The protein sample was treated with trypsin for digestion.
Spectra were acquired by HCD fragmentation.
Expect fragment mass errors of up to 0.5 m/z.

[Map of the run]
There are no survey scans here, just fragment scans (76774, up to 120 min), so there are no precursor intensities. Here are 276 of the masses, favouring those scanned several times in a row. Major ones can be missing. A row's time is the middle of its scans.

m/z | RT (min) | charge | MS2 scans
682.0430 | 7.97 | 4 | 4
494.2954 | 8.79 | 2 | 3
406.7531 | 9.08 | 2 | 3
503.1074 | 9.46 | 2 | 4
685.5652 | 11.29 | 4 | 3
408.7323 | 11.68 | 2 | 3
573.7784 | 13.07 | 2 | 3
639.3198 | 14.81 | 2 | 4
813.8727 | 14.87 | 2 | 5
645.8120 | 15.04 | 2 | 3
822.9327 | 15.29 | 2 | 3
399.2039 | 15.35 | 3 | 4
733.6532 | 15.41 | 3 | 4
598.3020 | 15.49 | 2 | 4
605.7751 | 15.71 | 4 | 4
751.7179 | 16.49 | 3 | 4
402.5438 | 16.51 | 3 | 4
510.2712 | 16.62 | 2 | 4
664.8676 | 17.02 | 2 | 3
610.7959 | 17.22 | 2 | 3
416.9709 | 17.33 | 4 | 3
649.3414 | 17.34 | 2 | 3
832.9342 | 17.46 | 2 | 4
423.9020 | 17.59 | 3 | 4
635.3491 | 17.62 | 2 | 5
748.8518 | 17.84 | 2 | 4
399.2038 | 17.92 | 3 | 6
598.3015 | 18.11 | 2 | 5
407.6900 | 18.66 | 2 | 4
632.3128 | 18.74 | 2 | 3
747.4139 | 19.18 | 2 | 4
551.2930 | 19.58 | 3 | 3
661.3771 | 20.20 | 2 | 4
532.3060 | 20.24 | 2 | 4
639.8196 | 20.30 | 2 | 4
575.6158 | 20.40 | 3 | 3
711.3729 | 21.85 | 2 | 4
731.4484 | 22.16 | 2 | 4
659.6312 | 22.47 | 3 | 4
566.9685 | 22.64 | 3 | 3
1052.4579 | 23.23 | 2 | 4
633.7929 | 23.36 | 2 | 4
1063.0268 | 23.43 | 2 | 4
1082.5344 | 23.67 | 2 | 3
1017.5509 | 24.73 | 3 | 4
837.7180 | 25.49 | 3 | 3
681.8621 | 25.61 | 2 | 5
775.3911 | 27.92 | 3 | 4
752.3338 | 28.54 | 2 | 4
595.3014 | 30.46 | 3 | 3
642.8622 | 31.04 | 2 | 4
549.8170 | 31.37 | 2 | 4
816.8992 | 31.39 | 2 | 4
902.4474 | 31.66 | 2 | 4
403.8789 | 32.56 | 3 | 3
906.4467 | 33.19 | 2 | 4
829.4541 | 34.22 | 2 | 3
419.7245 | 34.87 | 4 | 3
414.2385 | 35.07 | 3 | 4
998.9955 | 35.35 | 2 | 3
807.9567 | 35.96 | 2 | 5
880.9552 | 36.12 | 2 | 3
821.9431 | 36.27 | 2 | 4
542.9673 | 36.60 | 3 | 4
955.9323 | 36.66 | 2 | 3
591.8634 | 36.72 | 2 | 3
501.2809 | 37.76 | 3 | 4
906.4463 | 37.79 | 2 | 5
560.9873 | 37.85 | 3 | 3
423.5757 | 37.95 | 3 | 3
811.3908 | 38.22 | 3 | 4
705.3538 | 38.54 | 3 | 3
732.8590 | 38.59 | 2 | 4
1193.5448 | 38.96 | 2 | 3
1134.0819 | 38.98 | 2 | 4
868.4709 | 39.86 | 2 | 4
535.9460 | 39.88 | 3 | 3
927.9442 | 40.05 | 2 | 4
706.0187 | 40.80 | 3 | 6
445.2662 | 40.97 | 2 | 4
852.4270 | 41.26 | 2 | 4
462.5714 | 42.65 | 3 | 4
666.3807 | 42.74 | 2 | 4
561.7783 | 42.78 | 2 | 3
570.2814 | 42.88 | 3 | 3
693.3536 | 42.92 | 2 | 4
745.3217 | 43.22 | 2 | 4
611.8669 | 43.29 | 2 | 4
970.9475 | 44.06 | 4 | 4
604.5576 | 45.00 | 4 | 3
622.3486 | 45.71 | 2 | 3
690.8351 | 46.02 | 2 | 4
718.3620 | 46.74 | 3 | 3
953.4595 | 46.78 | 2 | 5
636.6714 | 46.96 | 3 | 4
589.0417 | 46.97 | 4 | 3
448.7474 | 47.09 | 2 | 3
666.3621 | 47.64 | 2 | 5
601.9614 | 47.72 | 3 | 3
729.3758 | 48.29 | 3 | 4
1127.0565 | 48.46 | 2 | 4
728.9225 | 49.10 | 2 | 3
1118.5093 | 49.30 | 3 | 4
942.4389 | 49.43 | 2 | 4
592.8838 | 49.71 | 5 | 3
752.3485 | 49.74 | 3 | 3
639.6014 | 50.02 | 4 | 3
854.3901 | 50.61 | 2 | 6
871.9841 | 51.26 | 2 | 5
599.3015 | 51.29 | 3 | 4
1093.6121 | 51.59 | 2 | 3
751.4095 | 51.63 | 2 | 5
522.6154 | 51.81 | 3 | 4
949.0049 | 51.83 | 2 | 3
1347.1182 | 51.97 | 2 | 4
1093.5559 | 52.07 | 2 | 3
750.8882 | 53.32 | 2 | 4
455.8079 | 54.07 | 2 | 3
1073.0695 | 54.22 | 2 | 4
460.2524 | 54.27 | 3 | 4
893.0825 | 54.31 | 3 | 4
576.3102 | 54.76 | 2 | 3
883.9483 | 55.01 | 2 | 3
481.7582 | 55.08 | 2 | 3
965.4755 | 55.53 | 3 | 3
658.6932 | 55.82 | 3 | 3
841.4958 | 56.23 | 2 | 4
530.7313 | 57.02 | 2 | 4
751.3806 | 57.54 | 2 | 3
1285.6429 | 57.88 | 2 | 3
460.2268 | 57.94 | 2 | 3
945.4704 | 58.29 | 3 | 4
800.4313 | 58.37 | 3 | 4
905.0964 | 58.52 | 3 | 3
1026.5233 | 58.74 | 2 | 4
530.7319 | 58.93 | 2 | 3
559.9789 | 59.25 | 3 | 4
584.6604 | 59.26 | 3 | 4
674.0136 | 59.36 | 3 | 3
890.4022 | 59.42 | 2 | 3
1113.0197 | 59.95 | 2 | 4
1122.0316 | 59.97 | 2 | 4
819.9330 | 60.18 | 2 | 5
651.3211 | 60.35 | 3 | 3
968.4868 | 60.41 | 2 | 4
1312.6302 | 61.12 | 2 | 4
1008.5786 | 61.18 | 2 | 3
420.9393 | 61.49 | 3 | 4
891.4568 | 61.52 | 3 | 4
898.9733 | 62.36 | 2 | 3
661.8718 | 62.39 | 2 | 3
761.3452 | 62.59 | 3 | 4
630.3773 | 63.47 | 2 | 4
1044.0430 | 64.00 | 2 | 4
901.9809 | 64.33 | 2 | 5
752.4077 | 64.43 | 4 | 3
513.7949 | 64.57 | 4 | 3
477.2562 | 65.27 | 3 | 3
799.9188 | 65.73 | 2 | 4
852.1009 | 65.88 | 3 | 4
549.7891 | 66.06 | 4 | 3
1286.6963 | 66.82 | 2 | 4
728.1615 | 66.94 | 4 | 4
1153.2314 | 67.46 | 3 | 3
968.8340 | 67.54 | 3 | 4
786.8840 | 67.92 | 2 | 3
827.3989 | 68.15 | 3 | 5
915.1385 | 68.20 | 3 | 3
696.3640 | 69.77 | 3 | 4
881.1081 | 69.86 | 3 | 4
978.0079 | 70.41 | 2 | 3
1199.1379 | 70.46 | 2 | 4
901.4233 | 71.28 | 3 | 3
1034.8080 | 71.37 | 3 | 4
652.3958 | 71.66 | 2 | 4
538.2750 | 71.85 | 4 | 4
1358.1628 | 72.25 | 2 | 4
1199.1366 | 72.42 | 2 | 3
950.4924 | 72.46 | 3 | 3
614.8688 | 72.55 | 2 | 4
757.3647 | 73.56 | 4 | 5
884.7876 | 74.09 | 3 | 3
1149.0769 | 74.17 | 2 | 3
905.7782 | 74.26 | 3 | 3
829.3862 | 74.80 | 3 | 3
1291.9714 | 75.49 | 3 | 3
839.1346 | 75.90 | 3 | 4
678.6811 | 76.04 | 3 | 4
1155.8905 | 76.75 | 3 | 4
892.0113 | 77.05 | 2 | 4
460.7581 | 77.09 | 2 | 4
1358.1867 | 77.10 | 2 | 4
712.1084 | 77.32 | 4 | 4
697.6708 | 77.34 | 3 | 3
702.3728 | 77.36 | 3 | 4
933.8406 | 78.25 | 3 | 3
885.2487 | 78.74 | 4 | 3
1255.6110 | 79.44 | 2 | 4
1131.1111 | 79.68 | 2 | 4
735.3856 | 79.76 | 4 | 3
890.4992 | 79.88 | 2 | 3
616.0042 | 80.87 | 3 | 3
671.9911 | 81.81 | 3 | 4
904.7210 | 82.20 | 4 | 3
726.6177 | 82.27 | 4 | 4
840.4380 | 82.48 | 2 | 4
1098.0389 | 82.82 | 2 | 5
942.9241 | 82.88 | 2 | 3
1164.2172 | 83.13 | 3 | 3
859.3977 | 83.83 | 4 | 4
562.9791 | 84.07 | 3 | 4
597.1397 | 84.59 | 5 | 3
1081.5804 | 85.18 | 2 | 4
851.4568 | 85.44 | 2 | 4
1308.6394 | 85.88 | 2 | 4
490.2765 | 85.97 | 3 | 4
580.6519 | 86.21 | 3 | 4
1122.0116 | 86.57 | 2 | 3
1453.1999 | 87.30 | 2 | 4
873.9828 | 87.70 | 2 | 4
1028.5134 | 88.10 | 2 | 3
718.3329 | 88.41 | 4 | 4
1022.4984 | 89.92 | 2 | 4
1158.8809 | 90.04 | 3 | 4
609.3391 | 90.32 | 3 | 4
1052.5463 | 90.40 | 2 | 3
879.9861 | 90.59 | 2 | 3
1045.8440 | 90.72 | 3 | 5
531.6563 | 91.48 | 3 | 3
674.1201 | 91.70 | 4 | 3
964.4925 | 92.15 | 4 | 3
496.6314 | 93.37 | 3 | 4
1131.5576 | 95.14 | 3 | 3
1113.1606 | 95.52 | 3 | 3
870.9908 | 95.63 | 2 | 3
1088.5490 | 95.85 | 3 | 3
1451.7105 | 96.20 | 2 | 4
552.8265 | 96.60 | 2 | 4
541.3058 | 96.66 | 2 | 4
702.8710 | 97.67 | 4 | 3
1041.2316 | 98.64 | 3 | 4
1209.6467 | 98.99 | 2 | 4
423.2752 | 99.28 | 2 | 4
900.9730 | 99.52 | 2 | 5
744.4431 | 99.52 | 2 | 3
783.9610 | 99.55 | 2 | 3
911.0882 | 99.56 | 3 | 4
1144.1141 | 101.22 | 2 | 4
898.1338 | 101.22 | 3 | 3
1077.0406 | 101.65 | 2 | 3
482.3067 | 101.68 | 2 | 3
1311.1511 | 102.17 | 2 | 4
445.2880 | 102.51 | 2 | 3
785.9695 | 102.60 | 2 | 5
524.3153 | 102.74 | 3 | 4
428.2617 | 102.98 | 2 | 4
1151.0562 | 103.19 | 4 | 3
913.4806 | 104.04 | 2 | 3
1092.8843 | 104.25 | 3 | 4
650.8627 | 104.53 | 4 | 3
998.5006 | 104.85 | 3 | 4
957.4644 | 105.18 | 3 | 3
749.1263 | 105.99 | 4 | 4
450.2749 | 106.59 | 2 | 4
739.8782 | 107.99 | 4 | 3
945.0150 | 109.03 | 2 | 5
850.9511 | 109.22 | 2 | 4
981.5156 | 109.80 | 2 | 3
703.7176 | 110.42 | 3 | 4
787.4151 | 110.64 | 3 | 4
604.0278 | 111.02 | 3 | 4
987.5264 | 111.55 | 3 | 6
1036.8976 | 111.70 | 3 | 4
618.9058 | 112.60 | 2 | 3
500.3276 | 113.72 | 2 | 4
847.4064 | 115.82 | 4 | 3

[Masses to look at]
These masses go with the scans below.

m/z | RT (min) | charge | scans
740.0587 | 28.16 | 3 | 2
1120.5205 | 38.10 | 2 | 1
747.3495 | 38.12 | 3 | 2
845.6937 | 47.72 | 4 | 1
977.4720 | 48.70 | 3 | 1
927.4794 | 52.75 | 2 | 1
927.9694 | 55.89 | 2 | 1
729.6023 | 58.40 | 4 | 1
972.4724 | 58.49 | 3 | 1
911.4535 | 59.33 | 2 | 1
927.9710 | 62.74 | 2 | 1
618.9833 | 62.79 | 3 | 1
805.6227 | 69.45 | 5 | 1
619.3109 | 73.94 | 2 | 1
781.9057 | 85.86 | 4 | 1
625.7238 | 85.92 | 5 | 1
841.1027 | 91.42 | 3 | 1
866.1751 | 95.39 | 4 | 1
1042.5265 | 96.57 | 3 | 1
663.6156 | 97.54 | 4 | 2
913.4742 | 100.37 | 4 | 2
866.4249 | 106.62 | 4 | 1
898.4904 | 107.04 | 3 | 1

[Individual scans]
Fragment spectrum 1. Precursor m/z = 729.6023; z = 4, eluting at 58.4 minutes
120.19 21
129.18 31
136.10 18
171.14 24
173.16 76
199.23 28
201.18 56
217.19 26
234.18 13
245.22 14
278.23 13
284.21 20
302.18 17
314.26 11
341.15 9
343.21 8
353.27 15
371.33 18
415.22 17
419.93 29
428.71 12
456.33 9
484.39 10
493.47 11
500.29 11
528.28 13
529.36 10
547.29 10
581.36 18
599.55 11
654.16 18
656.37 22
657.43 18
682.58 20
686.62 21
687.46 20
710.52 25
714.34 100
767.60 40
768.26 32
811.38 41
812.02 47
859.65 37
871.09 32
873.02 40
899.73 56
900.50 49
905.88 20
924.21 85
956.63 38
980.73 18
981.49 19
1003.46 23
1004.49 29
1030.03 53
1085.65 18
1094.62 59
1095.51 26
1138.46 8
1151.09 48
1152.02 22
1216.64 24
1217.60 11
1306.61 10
Top candidate: SIIGLMIESNIHEGN[+0.9840]QSSEQPRSEMK
P(correct): 50%
Lower-ranked matches: SIIGLMIESNIHEGNQ[+0.9840]SSEQPRSEMK [30%]; SIIGLMIESN[+0.9840]IHEGNQSSEQPRSEMK [5%]; SIIGLMIESNIHEGNQSSEQPR[+0.9840]SEMK [5%]
Too few site-determining ions to place the modification firmly.
Peak identities for the first candidate:
m/z 129.18: y1-H2O
m/z 173.16: a2
m/z 201.18: b2
m/z 278.23: y2
m/z 314.26: b3
m/z 343.21: a4
m/z 353.27: b4-H2O
m/z 371.33: b4
m/z 456.33: a5
m/z 484.39: b5
m/z 710.52: b7-H2O or b13-H2O++
m/z 811.38: y21+++
m/z 873.02: y15++
m/z 905.88: y24+++
m/z 924.21: b25+++
m/z 956.63: b18++
m/z 1004.49: y8
m/z 1030.03: y18++
m/z 1094.62: y19++
m/z 1151.09: y20++
m/z 1216.64: y21++
m/z 1306.61: y11

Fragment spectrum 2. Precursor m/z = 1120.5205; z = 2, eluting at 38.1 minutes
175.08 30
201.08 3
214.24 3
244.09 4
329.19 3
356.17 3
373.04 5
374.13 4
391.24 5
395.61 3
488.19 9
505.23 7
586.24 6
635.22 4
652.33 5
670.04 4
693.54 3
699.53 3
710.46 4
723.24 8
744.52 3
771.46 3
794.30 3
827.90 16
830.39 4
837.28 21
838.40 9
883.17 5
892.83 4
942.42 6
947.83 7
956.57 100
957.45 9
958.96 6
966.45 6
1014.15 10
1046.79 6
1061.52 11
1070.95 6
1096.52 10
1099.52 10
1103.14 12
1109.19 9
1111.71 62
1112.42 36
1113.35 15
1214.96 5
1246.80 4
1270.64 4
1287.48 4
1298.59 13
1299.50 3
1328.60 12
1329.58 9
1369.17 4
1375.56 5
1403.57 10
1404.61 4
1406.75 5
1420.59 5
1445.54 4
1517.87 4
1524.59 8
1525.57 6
Top candidate: VNDQEISRGQFENAFNSER
P(correct): 99%
Lower-ranked matches: none in contention
Peak identities:
m/z 175.08: y1
m/z 329.19: b3
m/z 373.04: y3-H2O
m/z 391.24: y3
m/z 488.19: y4-NH3
m/z 505.23: y4
m/z 586.24: b5
m/z 635.22: y5-NH3
m/z 652.33: y5
m/z 723.24: y6
m/z 771.46: y13++
m/z 827.90: y14++
m/z 837.28: y7
m/z 838.40: y7 isotope
m/z 942.42: b8
m/z 956.57: y16++
m/z 966.45: y8
m/z 1014.15: y17++
m/z 1070.95: y18++
m/z 1099.52: a10
m/z 1111.71: prec-H2O++
m/z 1112.42: prec-NH3++
m/z 1298.59: y11
m/z 1299.50: y11 isotope
m/z 1375.56: a12
m/z 1403.57: b12
m/z 1404.61: b12 isotope
m/z 1524.59: y13-NH3
m/z 1525.57: y13-NH3 isotope

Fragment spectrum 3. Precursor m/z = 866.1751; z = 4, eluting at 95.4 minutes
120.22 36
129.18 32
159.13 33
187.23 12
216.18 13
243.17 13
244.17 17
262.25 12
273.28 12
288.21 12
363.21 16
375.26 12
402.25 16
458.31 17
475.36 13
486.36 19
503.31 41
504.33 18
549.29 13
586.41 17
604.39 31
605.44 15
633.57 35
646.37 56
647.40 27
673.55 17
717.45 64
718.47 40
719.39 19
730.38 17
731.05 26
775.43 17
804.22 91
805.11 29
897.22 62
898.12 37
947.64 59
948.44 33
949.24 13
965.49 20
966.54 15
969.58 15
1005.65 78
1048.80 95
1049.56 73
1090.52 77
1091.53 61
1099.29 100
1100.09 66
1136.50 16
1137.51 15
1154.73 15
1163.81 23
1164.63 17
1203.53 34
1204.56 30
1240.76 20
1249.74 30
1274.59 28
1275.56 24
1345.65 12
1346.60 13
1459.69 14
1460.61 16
Top candidate: KNFITLFTGNETSDTWFNAAIAMNKPWSEK
P(correct): 99%
Lower-ranked matches: none in contention
Peak identities:
m/z 120.22: F immonium
m/z 129.18: y1-H2O
m/z 159.13: W immonium
m/z 243.17: b2
m/z 363.21: y3
m/z 475.36: a4
m/z 486.36: b4-NH3
m/z 503.31: b4
m/z 504.33: b4 isotope
m/z 549.29: y4
m/z 586.41: b5-H2O
m/z 604.39: b5
m/z 605.44: b5 isotope
m/z 633.57: b11++
m/z 646.37: y5
m/z 647.40: y5 isotope
m/z 673.55: y12++
m/z 717.45: b6
m/z 730.38: y13++
m/z 804.22: y14++
m/z 897.22: y15++
m/z 947.64: y16++
m/z 965.49: b8
m/z 966.54: b8 isotope
m/z 1048.80: y18++
m/z 1090.52: y9
m/z 1091.53: y9 isotope
m/z 1099.29: y19++
m/z 1136.50: b10
m/z 1154.73: y20-H2O++
m/z 1163.81: y20++
m/z 1203.53: y10
m/z 1204.56: y10 isotope
m/z 1274.59: y11
m/z 1275.56: y11 isotope
m/z 1345.65: y12
m/z 1346.60: y12 isotope
m/z 1459.69: y13
m/z 1460.61: y13 isotope

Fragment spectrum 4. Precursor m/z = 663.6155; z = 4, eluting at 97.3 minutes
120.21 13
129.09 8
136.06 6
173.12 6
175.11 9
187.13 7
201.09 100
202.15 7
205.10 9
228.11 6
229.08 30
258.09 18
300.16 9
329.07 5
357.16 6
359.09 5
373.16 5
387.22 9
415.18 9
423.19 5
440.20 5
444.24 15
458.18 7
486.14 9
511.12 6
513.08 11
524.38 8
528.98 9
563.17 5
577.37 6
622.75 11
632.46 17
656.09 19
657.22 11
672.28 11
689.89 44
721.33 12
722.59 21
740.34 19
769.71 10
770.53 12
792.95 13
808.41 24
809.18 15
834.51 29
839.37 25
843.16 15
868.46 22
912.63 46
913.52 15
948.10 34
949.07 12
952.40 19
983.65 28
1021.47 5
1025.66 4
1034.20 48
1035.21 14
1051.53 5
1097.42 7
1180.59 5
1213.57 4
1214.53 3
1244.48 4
Top candidate: DIADAVTAAGVEVAKSEVRLPN[+0.9840]GVLR
P(correct): 95%
Lower-ranked matches: none in contention
Peak identities:
m/z 175.11: y1
m/z 201.09: a2
m/z 229.08: b2
m/z 300.16: b3
m/z 387.22: y3
m/z 415.18: b4
m/z 444.24: y4
m/z 458.18: a5
m/z 486.14: b5
m/z 513.08: y9++
m/z 577.37: y10++
m/z 632.46: y18+++
m/z 656.09: y6 or y19+++
m/z 689.89: y20+++
m/z 769.71: y14++ or y7
m/z 834.51: y15++
m/z 912.63: y17++
m/z 948.10: y18++
m/z 983.65: y19++
m/z 1034.20: y20++

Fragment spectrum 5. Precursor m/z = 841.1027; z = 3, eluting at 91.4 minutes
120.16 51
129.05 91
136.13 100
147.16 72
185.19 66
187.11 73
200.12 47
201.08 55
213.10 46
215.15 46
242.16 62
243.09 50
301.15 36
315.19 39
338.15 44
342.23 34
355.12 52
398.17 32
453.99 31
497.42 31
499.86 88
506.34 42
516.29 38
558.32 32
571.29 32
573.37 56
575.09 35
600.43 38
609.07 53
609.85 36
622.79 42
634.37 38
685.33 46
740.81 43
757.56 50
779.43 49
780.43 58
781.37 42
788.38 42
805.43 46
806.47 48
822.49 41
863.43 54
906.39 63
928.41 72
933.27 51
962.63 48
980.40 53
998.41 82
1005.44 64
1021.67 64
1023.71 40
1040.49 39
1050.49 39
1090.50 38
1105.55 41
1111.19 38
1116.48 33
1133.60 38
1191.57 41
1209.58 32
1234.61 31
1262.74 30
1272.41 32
Top candidate: QLIESNIAEFAATQVTK[+43.0058]QDIMK
P(correct): 90%
Lower-ranked matches: none in contention
Peak identities:
m/z 129.05: y1-H2O
m/z 147.16: y1
m/z 242.16: b2
m/z 355.12: b3
m/z 506.34: y4
m/z 571.29: b5
m/z 609.07: b11++
m/z 634.37: y5
m/z 685.33: b6
m/z 805.43: y6
m/z 906.39: y7
m/z 998.41: b9
m/z 1005.44: y8
m/z 1133.60: y9
m/z 1234.61: y10

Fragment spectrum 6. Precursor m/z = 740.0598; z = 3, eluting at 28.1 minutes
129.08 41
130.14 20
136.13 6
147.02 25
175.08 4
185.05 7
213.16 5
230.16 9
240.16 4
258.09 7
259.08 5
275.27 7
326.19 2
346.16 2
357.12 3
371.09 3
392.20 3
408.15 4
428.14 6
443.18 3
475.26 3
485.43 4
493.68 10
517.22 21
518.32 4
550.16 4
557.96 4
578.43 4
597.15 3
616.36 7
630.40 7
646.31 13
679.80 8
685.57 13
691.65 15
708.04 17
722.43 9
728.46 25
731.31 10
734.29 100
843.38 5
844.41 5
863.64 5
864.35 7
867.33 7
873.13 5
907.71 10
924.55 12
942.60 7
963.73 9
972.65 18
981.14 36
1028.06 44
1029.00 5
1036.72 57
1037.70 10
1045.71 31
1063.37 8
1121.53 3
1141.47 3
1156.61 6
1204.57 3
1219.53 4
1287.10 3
Top candidate: QELNYLWREERPEVTKK
P(correct): 99%
Lower-ranked matches: none in contention
Peak identities:
m/z 129.08: y1-H2O
m/z 136.13: Y immonium
m/z 147.02: y1
m/z 230.16: a2
m/z 240.16: b2-H2O
m/z 258.09: b2
m/z 275.27: y2
m/z 371.09: b3
m/z 475.26: y4
m/z 493.68: y8++
m/z 685.57: b16-H2O+++
m/z 691.65: b16+++ or y16-H2O+++
m/z 734.29: prec-H2O+++
m/z 924.55: y14++
m/z 963.73: b15-H2O++
m/z 972.65: b15++
m/z 981.14: y15++
m/z 1036.72: b16++
m/z 1045.71: y16++

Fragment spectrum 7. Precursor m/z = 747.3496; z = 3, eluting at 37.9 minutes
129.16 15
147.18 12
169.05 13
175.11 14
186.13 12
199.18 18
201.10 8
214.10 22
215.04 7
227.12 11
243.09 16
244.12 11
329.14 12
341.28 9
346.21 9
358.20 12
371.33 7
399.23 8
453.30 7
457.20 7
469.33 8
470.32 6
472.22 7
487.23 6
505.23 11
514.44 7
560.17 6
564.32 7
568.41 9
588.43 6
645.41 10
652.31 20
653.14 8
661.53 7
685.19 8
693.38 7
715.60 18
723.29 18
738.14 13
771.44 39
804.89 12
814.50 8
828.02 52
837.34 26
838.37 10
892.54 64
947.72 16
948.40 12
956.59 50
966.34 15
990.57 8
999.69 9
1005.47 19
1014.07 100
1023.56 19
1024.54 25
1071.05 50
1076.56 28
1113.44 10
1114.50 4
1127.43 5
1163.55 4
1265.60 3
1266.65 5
The same neutral mass as scan 2, at another charge and at about the same time. Recurring here: scan 2's y6, y7, y8, y13++, y14++, y16++, y17++ and y18++.
Top candidate: VNDQEISRGQFENAFNSER
P(correct): 99%
Lower-ranked matches: none in contention
Peak identities:
m/z 175.11: y1
m/z 186.13: a2
m/z 214.10: b2
m/z 329.14: b3
m/z 457.20: b4
m/z 487.23: y4-H2O
m/z 505.23: y4
m/z 564.32: b10++
m/z 652.31: y5
m/z 653.14: y5 isotope
m/z 693.38: b12-H2O++
m/z 723.29: y6
m/z 771.44: y13++
m/z 828.02: y14++
m/z 837.34: y7
m/z 838.37: y7 isotope
m/z 892.54: y15++
m/z 948.40: y8-H2O
m/z 956.59: y16++
m/z 966.34: y8
m/z 1014.07: y17++
m/z 1024.54: b18-H2O++
m/z 1071.05: y18++
m/z 1113.44: y9
m/z 1114.50: y9 isotope
m/z 1127.43: b10

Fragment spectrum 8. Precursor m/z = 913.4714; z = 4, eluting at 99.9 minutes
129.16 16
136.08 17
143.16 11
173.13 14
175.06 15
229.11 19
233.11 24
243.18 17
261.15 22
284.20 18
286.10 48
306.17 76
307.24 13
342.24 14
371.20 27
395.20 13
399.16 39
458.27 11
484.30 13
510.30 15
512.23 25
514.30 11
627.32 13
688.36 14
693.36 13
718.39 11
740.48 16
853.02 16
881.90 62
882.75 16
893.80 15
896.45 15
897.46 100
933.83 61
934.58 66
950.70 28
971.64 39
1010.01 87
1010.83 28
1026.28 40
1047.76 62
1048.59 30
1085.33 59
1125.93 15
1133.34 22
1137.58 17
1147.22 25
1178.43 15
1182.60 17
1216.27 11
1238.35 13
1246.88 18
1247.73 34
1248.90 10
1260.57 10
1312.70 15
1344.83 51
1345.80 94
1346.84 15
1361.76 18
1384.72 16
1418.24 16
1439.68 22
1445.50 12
Top candidate: no confident match

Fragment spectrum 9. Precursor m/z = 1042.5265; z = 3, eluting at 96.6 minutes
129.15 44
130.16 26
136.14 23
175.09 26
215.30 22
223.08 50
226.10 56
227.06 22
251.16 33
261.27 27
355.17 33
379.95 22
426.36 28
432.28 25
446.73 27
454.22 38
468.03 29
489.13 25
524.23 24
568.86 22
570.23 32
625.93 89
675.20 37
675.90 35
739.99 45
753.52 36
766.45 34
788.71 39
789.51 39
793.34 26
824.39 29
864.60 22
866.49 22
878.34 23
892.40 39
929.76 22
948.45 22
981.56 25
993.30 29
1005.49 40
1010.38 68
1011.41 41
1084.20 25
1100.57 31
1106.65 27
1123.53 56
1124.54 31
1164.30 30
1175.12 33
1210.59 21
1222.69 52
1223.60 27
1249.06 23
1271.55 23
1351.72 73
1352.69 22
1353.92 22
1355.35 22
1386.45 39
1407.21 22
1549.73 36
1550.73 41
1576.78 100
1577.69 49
Top candidate: LHK[+43.0058]AHYVLMNVEAPQEVIDELETTFR
P(correct): 80%
Lower-ranked matches: none in contention
Peak identities:
m/z 136.14: Y immonium
m/z 175.09: y1
m/z 223.08: a2
m/z 251.16: b2
m/z 446.73: b7++
m/z 524.23: y4
m/z 568.86: b9++
m/z 625.93: b10++
m/z 675.20: b11++
m/z 739.99: b12++
m/z 766.45: y6
m/z 788.71: y13++
m/z 793.34: b6
m/z 824.39: y14++ or b14++
m/z 878.34: y7-NH3 or y22+++
m/z 892.40: b7
m/z 1005.49: b8
m/z 1010.38: y8
m/z 1011.41: y8 isotope
m/z 1123.53: y9
m/z 1124.54: y9 isotope
m/z 1222.69: y10
m/z 1223.60: y10 isotope
m/z 1249.06: y21++
m/z 1351.72: y11
m/z 1549.73: b13
m/z 1550.73: b13 isotope
m/z 1576.78: y13
m/z 1577.69: y13 isotope

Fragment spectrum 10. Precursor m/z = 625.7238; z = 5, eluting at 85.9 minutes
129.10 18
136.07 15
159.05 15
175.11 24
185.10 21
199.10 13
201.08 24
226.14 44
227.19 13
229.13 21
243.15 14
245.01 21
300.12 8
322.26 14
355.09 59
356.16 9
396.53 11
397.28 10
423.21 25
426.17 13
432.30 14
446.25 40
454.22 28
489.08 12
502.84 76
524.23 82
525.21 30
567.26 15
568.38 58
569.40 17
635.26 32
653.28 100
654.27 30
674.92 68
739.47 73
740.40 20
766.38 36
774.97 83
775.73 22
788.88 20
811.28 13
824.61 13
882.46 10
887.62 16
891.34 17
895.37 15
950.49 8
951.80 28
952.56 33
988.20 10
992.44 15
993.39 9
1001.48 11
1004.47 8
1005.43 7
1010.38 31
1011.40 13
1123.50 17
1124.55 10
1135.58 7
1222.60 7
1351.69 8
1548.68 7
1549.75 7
Top candidate: LHK[+42.0106]AHYVLMNVEAPQEVIDELETTFR
P(correct): 75%
Lower-ranked matches: [+42.0106]-LHKAHYVLMNVEAPQEVIDELETTFR [5%]
Too few site-determining ions to place the modification firmly.
Peak identities for the first candidate:
m/z 136.07: Y immonium
m/z 175.11: y1
m/z 322.26: y2
m/z 423.21: y3
m/z 446.25: b7++
m/z 502.84: b8++
m/z 524.23: y4
m/z 525.21: y4 isotope
m/z 568.38: b9++
m/z 635.26: b16+++ or y5-H2O
m/z 653.28: y5
m/z 654.27: y5 isotope
m/z 674.92: b11++
m/z 739.47: b12++
m/z 766.38: y6
m/z 774.97: b13++
m/z 788.88: y13++
m/z 824.61: y14++
m/z 887.62: b15++
m/z 891.34: b7
m/z 895.37: y7
m/z 951.80: b16++
m/z 992.44: y8-H2O or b17-H2O++
m/z 1001.48: b17++
m/z 1004.47: b8 or y25+++
m/z 1010.38: y8
m/z 1011.40: y8 isotope
m/z 1123.50: y9
m/z 1124.55: y9 isotope
m/z 1135.58: b9
m/z 1222.60: y10
m/z 1351.69: y11
m/z 1548.68: b13
m/z 1549.75: b13 isotope

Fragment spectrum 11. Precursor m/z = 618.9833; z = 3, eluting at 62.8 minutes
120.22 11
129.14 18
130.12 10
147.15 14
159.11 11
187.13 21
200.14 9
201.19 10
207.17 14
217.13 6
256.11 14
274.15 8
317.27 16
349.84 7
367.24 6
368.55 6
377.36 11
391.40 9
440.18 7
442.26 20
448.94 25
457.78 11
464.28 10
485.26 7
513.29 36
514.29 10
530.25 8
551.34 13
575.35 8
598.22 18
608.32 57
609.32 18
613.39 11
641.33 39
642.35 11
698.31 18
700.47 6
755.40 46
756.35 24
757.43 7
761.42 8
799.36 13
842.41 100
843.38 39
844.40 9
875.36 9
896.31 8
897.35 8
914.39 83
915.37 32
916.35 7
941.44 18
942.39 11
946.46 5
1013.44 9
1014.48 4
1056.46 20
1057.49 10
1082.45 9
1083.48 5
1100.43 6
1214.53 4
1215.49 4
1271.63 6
Top candidate: N[+0.9840]RGLAQGTDVSFGSFGLK
P(correct): 85%
Lower-ranked matches: none in contention
Peak identities:
m/z 129.14: y1-H2O
m/z 147.15: y1
m/z 159.11: y3++
m/z 317.27: y3
m/z 349.84: b7++
m/z 442.26: b4
m/z 448.94: b9-H2O++
m/z 457.78: b9++
m/z 464.28: y4
m/z 485.26: a5
m/z 513.29: b5
m/z 514.29: b5 isotope
m/z 551.34: y5
m/z 608.32: y6
m/z 609.32: y6 isotope
m/z 641.33: b6
m/z 642.35: b6 isotope
m/z 698.31: b7
m/z 755.40: y7
m/z 756.35: y7 isotope
m/z 799.36: b8
m/z 842.41: y8
m/z 843.38: y8 isotope
m/z 896.31: b9-H2O
m/z 897.35: b9-NH3
m/z 914.39: b9
m/z 915.37: b9 isotope
m/z 941.44: y9
m/z 942.39: y9 isotope
m/z 1013.44: b10
m/z 1014.48: b10 isotope
m/z 1056.46: y10
m/z 1057.49: y10 isotope
m/z 1100.43: b11
m/z 1214.53: y12
m/z 1215.49: y12 isotope

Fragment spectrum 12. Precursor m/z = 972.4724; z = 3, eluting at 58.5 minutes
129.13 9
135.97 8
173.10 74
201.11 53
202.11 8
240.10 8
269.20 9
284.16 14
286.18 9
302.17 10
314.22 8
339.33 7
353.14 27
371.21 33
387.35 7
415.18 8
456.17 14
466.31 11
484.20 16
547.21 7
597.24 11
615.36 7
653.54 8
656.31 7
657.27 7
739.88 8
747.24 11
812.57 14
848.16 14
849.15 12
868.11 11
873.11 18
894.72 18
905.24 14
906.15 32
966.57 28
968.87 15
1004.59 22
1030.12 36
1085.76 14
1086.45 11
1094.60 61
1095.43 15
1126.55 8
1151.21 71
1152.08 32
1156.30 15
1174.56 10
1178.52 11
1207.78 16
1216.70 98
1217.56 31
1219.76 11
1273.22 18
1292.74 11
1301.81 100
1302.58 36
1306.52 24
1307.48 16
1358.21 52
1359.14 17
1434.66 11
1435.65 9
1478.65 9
Top candidate: SIIGLMIESNIHEGN[+0.9840]QSSEQPRSEMK
P(correct): 85%
Lower-ranked matches: SIIGLMIESNIHEGNQ[+0.9840]SSEQPRSEMK [15%]
Too few site-determining ions to place the modification firmly.
Peak identities for the first candidate:
m/z 129.13: y1-H2O
m/z 173.10: a2
m/z 201.11: b2
m/z 286.18: a3
m/z 314.22: b3
m/z 353.14: b4-H2O
m/z 371.21: b4
m/z 466.31: b5-H2O
m/z 484.20: b5
m/z 597.24: b6-H2O
m/z 615.36: b6
m/z 739.88: y13++
m/z 747.24: y6
m/z 868.11: y23+++
m/z 873.11: y15++
m/z 906.15: y24+++
m/z 966.57: prec-H2O+++
m/z 1004.59: y8
m/z 1030.12: y18++
m/z 1094.60: y19++
m/z 1151.21: y20++
m/z 1178.52: y10
m/z 1216.70: y21++
m/z 1273.22: y22++
m/z 1292.74: y23-H2O++
m/z 1301.81: y23++
m/z 1306.52: y11
m/z 1307.48: y11 isotope
m/z 1358.21: y24++
m/z 1478.65: y13

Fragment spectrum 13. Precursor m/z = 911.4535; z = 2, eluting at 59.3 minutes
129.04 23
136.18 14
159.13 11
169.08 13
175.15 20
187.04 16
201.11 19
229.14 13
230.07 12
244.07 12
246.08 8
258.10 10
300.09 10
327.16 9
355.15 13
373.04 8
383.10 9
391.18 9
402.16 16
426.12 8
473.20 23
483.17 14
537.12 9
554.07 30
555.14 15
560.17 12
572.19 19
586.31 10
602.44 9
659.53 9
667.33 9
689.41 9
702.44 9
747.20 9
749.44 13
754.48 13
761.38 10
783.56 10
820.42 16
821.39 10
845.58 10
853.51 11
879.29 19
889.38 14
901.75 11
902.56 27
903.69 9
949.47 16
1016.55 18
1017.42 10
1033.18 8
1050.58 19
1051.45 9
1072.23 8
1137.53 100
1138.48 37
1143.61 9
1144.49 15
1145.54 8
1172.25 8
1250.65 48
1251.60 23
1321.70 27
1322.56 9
Top candidate: EGGEQAISTEAYIALNR
P(correct): 99%
Lower-ranked matches: none in contention
Peak identities:
m/z 136.18: Y immonium
m/z 159.13: a2
m/z 169.08: b2-H2O
m/z 175.15: y1
m/z 187.04: b2
m/z 244.07: b3
m/z 355.15: b4-H2O
m/z 373.04: b4
m/z 402.16: y3
m/z 473.20: y4
m/z 483.17: b5-H2O
m/z 572.19: b6
m/z 586.31: y5
m/z 667.33: b7-H2O
m/z 749.44: y6
m/z 820.42: y7
m/z 821.39: y7 isotope
m/z 902.56: prec-H2O++
m/z 949.47: y8
m/z 1050.58: y9
m/z 1051.45: y9 isotope
m/z 1137.53: y10
m/z 1138.48: y10 isotope
m/z 1250.65: y11
m/z 1251.60: y11 isotope
m/z 1321.70: y12
m/z 1322.56: y12 isotope

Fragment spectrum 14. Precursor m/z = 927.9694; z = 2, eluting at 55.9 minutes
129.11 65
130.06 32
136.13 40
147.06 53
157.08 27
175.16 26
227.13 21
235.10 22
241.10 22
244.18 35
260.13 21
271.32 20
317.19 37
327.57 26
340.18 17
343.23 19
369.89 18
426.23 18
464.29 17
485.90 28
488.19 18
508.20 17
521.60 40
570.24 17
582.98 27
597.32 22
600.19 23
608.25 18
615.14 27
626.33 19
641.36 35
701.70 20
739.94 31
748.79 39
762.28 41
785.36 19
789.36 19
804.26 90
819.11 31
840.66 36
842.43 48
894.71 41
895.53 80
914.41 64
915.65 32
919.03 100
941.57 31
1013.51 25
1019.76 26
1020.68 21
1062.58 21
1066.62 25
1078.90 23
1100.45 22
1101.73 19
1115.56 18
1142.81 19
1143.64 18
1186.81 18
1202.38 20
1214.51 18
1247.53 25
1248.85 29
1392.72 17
Same neutral mass as scan 11, in a different charge state, but 7 min earlier. A modification may sit on another residue here, which would move the fragments between the two sites. Shared peaks include that scan's b11, y1, y3, y4, y6, y8, y9 and y12.
Top candidate: NRGLAQ[+0.9840]GTDVSFGSFGLK
P(correct): 65%
Lower-ranked matches: N[+0.9840]RGLAQGTDVSFGSFGLK [30%]
Too few site-determining ions to place the modification firmly.
Peak identities for the first candidate:
m/z 129.11: y1-H2O
m/z 147.06: y1
m/z 260.13: y2
m/z 317.19: y3
m/z 464.29: y4
m/z 608.25: y6
m/z 641.36: b6
m/z 842.43: y8
m/z 914.41: b9
m/z 919.03: prec-H2O++
m/z 941.57: y9
m/z 1013.51: b10
m/z 1100.45: b11
m/z 1214.51: y12
m/z 1247.53: b12

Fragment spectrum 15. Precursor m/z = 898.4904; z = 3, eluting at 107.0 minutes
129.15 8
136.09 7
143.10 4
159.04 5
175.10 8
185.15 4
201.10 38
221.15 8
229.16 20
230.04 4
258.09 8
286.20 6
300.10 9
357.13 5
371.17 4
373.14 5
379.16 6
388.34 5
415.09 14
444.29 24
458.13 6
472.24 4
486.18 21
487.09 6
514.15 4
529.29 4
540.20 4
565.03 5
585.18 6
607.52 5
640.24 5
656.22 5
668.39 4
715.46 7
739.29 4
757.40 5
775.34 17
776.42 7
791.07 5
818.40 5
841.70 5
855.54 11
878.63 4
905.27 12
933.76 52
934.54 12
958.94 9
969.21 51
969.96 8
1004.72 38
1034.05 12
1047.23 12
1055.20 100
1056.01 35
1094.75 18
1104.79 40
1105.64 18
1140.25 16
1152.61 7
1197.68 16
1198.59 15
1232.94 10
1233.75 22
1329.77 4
Against scan 4, the neutral mass is about 42.02 Da heavier. The peaks in common include that scan's b2, b3, b4, b5, y1 and y4. Moved by the same mass, divided by the ion's charge: that scan's y15++ to 855.54, y17++ to 933.76, y18++ to 969.21, y19++ to 1004.72, y20++ to 1055.20.
Top candidate: DIADAVTAAGVEVAK[+43.0058]SEVRLPNGVLR
P(correct): 70%
Lower-ranked matches: none in contention
Peak identities:
m/z 175.10: y1
m/z 201.10: a2
m/z 229.16: b2
m/z 300.10: b3
m/z 415.09: b4
m/z 444.29: y4
m/z 486.18: b5
m/z 487.09: b5 isotope
m/z 540.20: y5-H2O
m/z 585.18: b6
m/z 668.39: b7-H2O
m/z 739.29: b8-H2O
m/z 757.40: b8
m/z 791.07: y14++
m/z 855.54: y15++
m/z 905.27: y16++
m/z 933.76: y17++
m/z 969.21: y18++
m/z 1004.72: y19++
m/z 1055.20: y20++
m/z 1104.79: y21++
m/z 1140.25: y22++
m/z 1152.61: y10
m/z 1197.68: y23++
m/z 1232.94: y24++

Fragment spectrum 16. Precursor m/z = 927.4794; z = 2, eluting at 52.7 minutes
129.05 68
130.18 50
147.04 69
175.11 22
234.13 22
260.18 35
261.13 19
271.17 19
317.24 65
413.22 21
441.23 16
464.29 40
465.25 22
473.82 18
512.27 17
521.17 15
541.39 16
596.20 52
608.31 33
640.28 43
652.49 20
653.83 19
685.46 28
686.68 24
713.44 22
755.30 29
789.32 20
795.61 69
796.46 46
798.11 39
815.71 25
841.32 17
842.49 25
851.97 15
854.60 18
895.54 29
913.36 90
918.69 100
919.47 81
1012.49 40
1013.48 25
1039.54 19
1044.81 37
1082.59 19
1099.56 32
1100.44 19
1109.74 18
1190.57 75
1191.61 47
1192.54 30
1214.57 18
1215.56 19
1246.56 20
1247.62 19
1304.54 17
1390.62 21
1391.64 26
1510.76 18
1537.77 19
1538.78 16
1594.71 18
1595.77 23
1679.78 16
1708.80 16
Against scan 11, the neutral mass is about 0.98 Da lighter. The peaks in common include that scan's y1, y3, y4, y6, y7, y8 and y12.
Top candidate: NRGLAQGTDVSFGSFGLK
P(correct): 99%
Lower-ranked matches: none in contention
Peak identities:
m/z 129.05: y1-H2O
m/z 147.04: y1
m/z 260.18: y2
m/z 271.17: b2
m/z 317.24: y3
m/z 413.22: a4
m/z 441.23: b4
m/z 464.29: y4
m/z 512.27: b5
m/z 608.31: y6
m/z 640.28: b6
m/z 652.49: b13++
m/z 755.30: y7
m/z 798.11: b16++
m/z 842.49: y8
m/z 854.60: b17++
m/z 913.36: b9
m/z 918.69: prec-H2O++
m/z 1012.49: b10
m/z 1013.48: b10 isotope
m/z 1039.54: y10-NH3
m/z 1082.59: b11-NH3
m/z 1099.56: b11
m/z 1100.44: b11 isotope
m/z 1214.57: y12
m/z 1246.56: b12
m/z 1247.62: b12 isotope
m/z 1390.62: b14
m/z 1537.77: b15
m/z 1538.78: b15 isotope
m/z 1594.71: b16
m/z 1679.78: a17

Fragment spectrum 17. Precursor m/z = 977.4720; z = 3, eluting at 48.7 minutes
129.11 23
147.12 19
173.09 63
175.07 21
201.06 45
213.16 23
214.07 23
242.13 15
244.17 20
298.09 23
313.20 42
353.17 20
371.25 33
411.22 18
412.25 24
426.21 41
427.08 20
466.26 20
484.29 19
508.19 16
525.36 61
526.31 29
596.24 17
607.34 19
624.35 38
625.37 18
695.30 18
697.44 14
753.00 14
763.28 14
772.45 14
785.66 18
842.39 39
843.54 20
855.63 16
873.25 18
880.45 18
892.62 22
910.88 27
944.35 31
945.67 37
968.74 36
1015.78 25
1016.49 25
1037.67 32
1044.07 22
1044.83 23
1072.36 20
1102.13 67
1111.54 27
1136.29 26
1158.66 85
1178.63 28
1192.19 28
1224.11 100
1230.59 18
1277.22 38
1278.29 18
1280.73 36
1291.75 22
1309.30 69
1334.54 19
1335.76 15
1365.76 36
Compared with scan 12, the neutral mass is about 15.00 Da heavier. The peaks in common include that scan's b2, b4 and b5. Moved by the same mass, divided by the ion's charge: that scan's y15++ to 880.45, y18++ to 1037.67, y19++ to 1102.13, y20++ to 1158.66, y21++ to 1224.11.
Top candidate: SIIGLMIESNIHEGNQSSEQPRSEM[+15.9949]K
P(correct): 90%
Lower-ranked matches: none in contention
Peak identities:
m/z 129.11: y1-H2O
m/z 147.12: y1
m/z 173.09: a2
m/z 201.06: b2
m/z 353.17: b4-H2O
m/z 371.25: b4
m/z 466.26: b5-H2O
m/z 484.29: b5
m/z 763.28: y6
m/z 873.25: y23+++ or y7-H2O
m/z 880.45: y15++
m/z 910.88: y24+++
m/z 944.35: b9
m/z 1037.67: y18++
m/z 1102.13: y19++
m/z 1158.66: y20++
m/z 1224.11: y21++
m/z 1280.73: y22++
m/z 1309.30: y23++
m/z 1365.76: y24++

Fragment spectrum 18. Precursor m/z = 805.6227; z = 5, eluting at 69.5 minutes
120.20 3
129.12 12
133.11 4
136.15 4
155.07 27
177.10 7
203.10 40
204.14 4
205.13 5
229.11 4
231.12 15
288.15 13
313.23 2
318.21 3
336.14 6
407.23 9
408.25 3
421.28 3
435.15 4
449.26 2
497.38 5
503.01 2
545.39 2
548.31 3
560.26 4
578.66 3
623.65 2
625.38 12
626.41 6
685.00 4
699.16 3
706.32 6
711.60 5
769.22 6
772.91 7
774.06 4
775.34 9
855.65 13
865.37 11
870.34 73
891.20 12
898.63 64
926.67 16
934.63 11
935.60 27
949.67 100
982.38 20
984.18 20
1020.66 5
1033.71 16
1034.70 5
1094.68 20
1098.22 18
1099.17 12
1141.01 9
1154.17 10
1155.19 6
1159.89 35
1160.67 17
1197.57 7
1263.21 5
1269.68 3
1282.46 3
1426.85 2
Top candidate: VMGFIGGTSDRPAPISDKEVDAIMN[+0.9840]RLQQVGDKPRPK
P(correct): 55%
Lower-ranked matches: VMGFIGGTSDRPAPISDKEVDAIMNRLQQ[+0.9840]VGDKPRPK [15%]; VMGFIGGTSDRPAPISDKEVDAIMNRLQ[+0.9840]QVGDKPRPK [15%]; VMGFIGGTSDRPAPISDKEVDAIMNR[+0.9840]LQQVGDKPRPK [5%]
Too few site-determining ions to place the modification firmly.
Peak identities for the first candidate:
m/z 120.20: F immonium
m/z 129.12: y1-H2O
m/z 203.10: a2
m/z 231.12: b2
m/z 288.15: b3
m/z 313.23: y5++
m/z 407.23: a4
m/z 435.15: b4
m/z 497.38: y4
m/z 548.31: b5
m/z 625.38: y5
m/z 626.41: y5 isotope
m/z 711.60: y12++
m/z 775.34: y20+++
m/z 891.20: y15++
m/z 926.67: y16++
m/z 984.18: y17++
m/z 1033.71: y18++
m/z 1098.22: y19++
m/z 1141.01: y31+++
m/z 1159.89: y32+++
m/z 1263.21: y22++

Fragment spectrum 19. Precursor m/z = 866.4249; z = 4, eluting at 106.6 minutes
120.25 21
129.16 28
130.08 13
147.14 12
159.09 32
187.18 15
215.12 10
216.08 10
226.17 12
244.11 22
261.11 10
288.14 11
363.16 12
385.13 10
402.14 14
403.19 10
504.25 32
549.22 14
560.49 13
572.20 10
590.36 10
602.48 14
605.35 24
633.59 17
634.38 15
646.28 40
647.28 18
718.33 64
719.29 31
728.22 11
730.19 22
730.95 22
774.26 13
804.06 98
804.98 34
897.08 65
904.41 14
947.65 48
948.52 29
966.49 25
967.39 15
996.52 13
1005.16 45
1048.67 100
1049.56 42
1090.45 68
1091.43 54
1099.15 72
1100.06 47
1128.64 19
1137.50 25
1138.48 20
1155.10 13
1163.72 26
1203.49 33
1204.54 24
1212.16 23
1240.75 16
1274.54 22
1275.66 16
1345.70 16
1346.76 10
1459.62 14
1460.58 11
Against scan 3, this peptide measures about 1.00 Da heavier. Shared peaks include that scan's y12, y13, y14++, y15++, y16++, y18++, y19++ and y20++.
Top candidate: KN[+0.9840]FITLFTGNETSDTWFNAAIAMNKPWSEK
P(correct): 98%
Lower-ranked matches: none in contention
Peak identities:
m/z 147.14: y1
m/z 159.09: W immonium
m/z 244.11: b2
m/z 363.16: y3
m/z 504.25: b4
m/z 549.22: y4
m/z 602.48: y10++
m/z 605.35: b5
m/z 646.28: y5
m/z 647.28: y5 isotope
m/z 718.33: b6
m/z 719.29: b6 isotope
m/z 774.26: y6
m/z 804.06: y14++
m/z 897.08: y15++
m/z 947.65: y16++
m/z 966.49: b8
m/z 967.39: b8 isotope
m/z 1005.16: y17++
m/z 1048.67: y18++
m/z 1090.45: y9
m/z 1091.43: y9 isotope
m/z 1099.15: y19++
m/z 1137.50: b10
m/z 1138.48: b10 isotope
m/z 1163.72: y20++
m/z 1203.49: y10
m/z 1204.54: y10 isotope
m/z 1274.54: y11
m/z 1275.66: y11 isotope
m/z 1345.70: y12
m/z 1346.76: y12 isotope
m/z 1459.62: y13
m/z 1460.58: y13 isotope

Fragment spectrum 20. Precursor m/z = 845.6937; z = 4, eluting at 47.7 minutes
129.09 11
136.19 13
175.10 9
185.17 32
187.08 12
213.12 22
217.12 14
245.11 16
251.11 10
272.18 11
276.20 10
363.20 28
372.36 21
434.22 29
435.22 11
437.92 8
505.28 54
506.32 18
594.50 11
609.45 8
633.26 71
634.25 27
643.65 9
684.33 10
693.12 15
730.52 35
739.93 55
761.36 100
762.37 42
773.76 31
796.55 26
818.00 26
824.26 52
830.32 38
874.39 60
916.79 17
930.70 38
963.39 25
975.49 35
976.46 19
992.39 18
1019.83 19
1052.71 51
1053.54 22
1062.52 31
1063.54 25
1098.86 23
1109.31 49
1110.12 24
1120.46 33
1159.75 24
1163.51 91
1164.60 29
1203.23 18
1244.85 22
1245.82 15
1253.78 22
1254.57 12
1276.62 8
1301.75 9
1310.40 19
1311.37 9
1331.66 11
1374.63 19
Top candidate: YSVLEREDKPTTSKPGAPFITSTLQQAASTR
P(correct): 99%
Lower-ranked matches: none in contention
Peak identities:
m/z 175.10: y1
m/z 251.11: b2
m/z 276.20: y2
m/z 363.20: y3
m/z 434.22: y4
m/z 435.22: y4 isotope
m/z 437.92: y8++
m/z 505.28: y5
m/z 506.32: y5 isotope
m/z 609.45: b10++
m/z 633.26: y6
m/z 634.25: y6 isotope
m/z 739.93: b20+++
m/z 761.36: y7
m/z 762.37: y7 isotope
m/z 773.76: b21+++
m/z 796.55: y15++
m/z 818.00: b14++
m/z 874.39: y8
m/z 916.79: b25+++
m/z 930.70: b17++
m/z 975.49: y9
m/z 976.46: y9 isotope
m/z 992.39: b8
m/z 1052.71: b19++
m/z 1062.52: y10
m/z 1063.54: y10 isotope
m/z 1109.31: b20++
m/z 1120.46: b9
m/z 1159.75: b21++
m/z 1163.51: y11
m/z 1164.60: y11 isotope
m/z 1203.23: b22++
m/z 1244.85: b23-H2O++
m/z 1253.78: b23++
m/z 1276.62: y12
m/z 1310.40: b24++
m/z 1374.63: b25++

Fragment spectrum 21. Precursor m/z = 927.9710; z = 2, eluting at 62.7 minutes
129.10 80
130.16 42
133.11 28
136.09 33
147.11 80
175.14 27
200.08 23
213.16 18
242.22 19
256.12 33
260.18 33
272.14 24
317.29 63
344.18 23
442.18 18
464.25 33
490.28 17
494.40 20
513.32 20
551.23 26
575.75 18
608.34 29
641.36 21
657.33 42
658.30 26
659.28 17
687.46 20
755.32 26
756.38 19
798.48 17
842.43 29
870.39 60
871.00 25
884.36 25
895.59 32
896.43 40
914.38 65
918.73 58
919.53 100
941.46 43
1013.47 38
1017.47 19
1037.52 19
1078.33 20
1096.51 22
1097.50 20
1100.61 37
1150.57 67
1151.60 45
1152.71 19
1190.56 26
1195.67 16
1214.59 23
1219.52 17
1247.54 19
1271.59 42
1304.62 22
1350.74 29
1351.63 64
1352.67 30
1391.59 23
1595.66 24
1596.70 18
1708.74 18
The same neutral mass as scan 11, at another charge and at about the same time. The peaks in common include scan 11's y3, y4, y5, y6, y7, y8, y9 and y12.
Top candidate: N[+0.9840]RGLAQGTDVSFGSFGLK
P(correct): 99%
Lower-ranked matches: none in contention
Peak identities:
m/z 129.10: y1-H2O
m/z 147.11: y1
m/z 242.22: y2-H2O
m/z 260.18: y2
m/z 272.14: b2
m/z 317.29: y3
m/z 442.18: b4
m/z 464.25: y4
m/z 513.32: b5
m/z 551.23: y5
m/z 608.34: y6
m/z 641.36: b6
m/z 755.32: y7
m/z 798.48: b16++
m/z 842.43: y8
m/z 870.39: y17++
m/z 896.43: b9-H2O
m/z 914.38: b9
m/z 918.73: prec-H2O++
m/z 941.46: y9
m/z 1013.47: b10
m/z 1100.61: b11
m/z 1214.59: y12
m/z 1247.54: b12
m/z 1304.62: b13
m/z 1391.59: b14
m/z 1595.66: b16
m/z 1596.70: b16 isotope
m/z 1708.74: b17

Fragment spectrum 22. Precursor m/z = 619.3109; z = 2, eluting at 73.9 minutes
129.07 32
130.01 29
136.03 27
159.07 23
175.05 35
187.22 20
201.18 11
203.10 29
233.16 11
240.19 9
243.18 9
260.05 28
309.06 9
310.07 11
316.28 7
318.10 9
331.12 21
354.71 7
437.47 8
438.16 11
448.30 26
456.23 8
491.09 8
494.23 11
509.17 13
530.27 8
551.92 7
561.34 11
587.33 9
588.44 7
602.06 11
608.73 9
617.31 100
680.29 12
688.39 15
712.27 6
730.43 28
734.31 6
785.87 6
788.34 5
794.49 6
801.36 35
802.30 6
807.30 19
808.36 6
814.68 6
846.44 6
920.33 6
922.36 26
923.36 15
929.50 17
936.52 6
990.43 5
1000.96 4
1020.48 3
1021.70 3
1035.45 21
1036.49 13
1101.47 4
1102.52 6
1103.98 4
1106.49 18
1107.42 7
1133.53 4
Top candidate: MALDDMISTLK
P(correct): 95%
Lower-ranked matches: none in contention
Peak identities:
m/z 129.07: y1-H2O
m/z 175.05: a2
m/z 203.10: b2
m/z 243.18: y2-NH3
m/z 260.05: y2
m/z 316.28: b3
m/z 448.30: y4
m/z 561.34: y5
m/z 807.30: y7
m/z 808.36: y7 isotope
m/z 922.36: y8
m/z 923.36: y8 isotope
m/z 1035.45: y9
m/z 1036.49: y9 isotope
m/z 1106.49: y10
m/z 1107.42: y10 isotope

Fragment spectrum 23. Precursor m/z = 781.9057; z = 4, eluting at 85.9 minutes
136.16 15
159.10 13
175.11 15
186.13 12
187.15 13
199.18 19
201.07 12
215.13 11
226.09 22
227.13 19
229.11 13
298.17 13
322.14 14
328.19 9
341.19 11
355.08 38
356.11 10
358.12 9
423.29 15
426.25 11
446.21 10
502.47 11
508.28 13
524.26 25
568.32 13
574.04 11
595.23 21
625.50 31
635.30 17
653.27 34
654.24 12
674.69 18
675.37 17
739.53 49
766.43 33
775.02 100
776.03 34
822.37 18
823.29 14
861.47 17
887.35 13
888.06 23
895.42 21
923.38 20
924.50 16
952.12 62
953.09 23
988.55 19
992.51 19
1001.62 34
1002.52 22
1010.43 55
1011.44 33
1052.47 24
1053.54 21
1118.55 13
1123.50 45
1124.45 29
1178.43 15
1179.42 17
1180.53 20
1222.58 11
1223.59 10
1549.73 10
Top candidate: LHK[+42.0470]AHYVLMNVEAPQEVIDELETTFR
P(correct): 80%
Lower-ranked matches: none in contention
Peak identities:
m/z 136.16: Y immonium
m/z 175.11: y1
m/z 322.14: y2
m/z 423.29: y3
m/z 446.21: b7++
m/z 524.26: y4
m/z 568.32: b9++
m/z 625.50: b10++
m/z 635.30: y5-H2O or b16+++
m/z 653.27: y5
m/z 654.24: y5 isotope
m/z 675.37: b11++
m/z 739.53: b12++
m/z 766.43: y6
m/z 775.02: b13++
m/z 887.35: b15++
m/z 895.42: y7
m/z 952.12: b16++
m/z 992.51: b17-H2O++ or y8-H2O
m/z 1001.62: b17++
m/z 1010.43: y8
m/z 1011.44: y8 isotope
m/z 1118.55: b9-NH3
m/z 1123.50: y9
m/z 1124.45: y9 isotope
m/z 1180.53: b20++
m/z 1222.58: y10
m/z 1223.59: y10 isotope

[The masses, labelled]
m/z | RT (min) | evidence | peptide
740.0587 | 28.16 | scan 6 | QELNYLWREERPEVTKK
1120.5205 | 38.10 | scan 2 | VNDQEISRGQFENAFNSER
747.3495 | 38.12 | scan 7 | VNDQEISRGQFENAFNSER
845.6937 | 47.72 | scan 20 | YSVLEREDKPTTSKPGAPFITSTLQQAASTR
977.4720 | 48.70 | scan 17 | SIIGLMIESNIHEGNQSSEQPRSEM[+15.9949]K
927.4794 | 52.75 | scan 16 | NRGLAQGTDVSFGSFGLK
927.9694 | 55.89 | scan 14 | NRGLAQ[+0.9840]GTDVSFGSFGLK (site uncertain)
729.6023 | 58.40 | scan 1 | SIIGLMIESNIHEGN[+0.9840]QSSEQPRSEMK (site uncertain)
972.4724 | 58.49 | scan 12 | SIIGLMIESNIHEGN[+0.9840]QSSEQPRSEMK (site uncertain)
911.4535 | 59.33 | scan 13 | EGGEQAISTEAYIALNR
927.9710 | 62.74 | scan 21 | N[+0.9840]RGLAQGTDVSFGSFGLK
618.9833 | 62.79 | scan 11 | N[+0.9840]RGLAQGTDVSFGSFGLK
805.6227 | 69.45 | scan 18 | VMGFIGGTSDRPAPISDKEVDAIMN[+0.9840]RLQQVGDKPRPK (site uncertain)
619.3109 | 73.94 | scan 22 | MALDDMISTLK
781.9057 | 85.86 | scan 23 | LHK[+42.0470]AHYVLMNVEAPQEVIDELETTFR (uncertain)
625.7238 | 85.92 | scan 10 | LHK[+42.0106]AHYVLMNVEAPQEVIDELETTFR (uncertain)
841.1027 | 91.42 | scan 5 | QLIESNIAEFAATQVTK[+43.0058]QDIMK
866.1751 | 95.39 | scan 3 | KNFITLFTGNETSDTWFNAAIAMNKPWSEK
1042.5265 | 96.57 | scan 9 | LHK[+43.0058]AHYVLMNVEAPQEVIDELETTFR (uncertain)
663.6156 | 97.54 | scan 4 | DIADAVTAAGVEVAKSEVRLPN[+0.9840]GVLR
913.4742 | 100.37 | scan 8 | unassigned
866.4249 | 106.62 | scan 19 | KN[+0.9840]FITLFTGNETSDTWFNAAIAMNKPWSEK
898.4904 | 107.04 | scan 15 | DIADAVTAAGVEVAK[+43.0058]SEVRLPNGVLR (uncertain)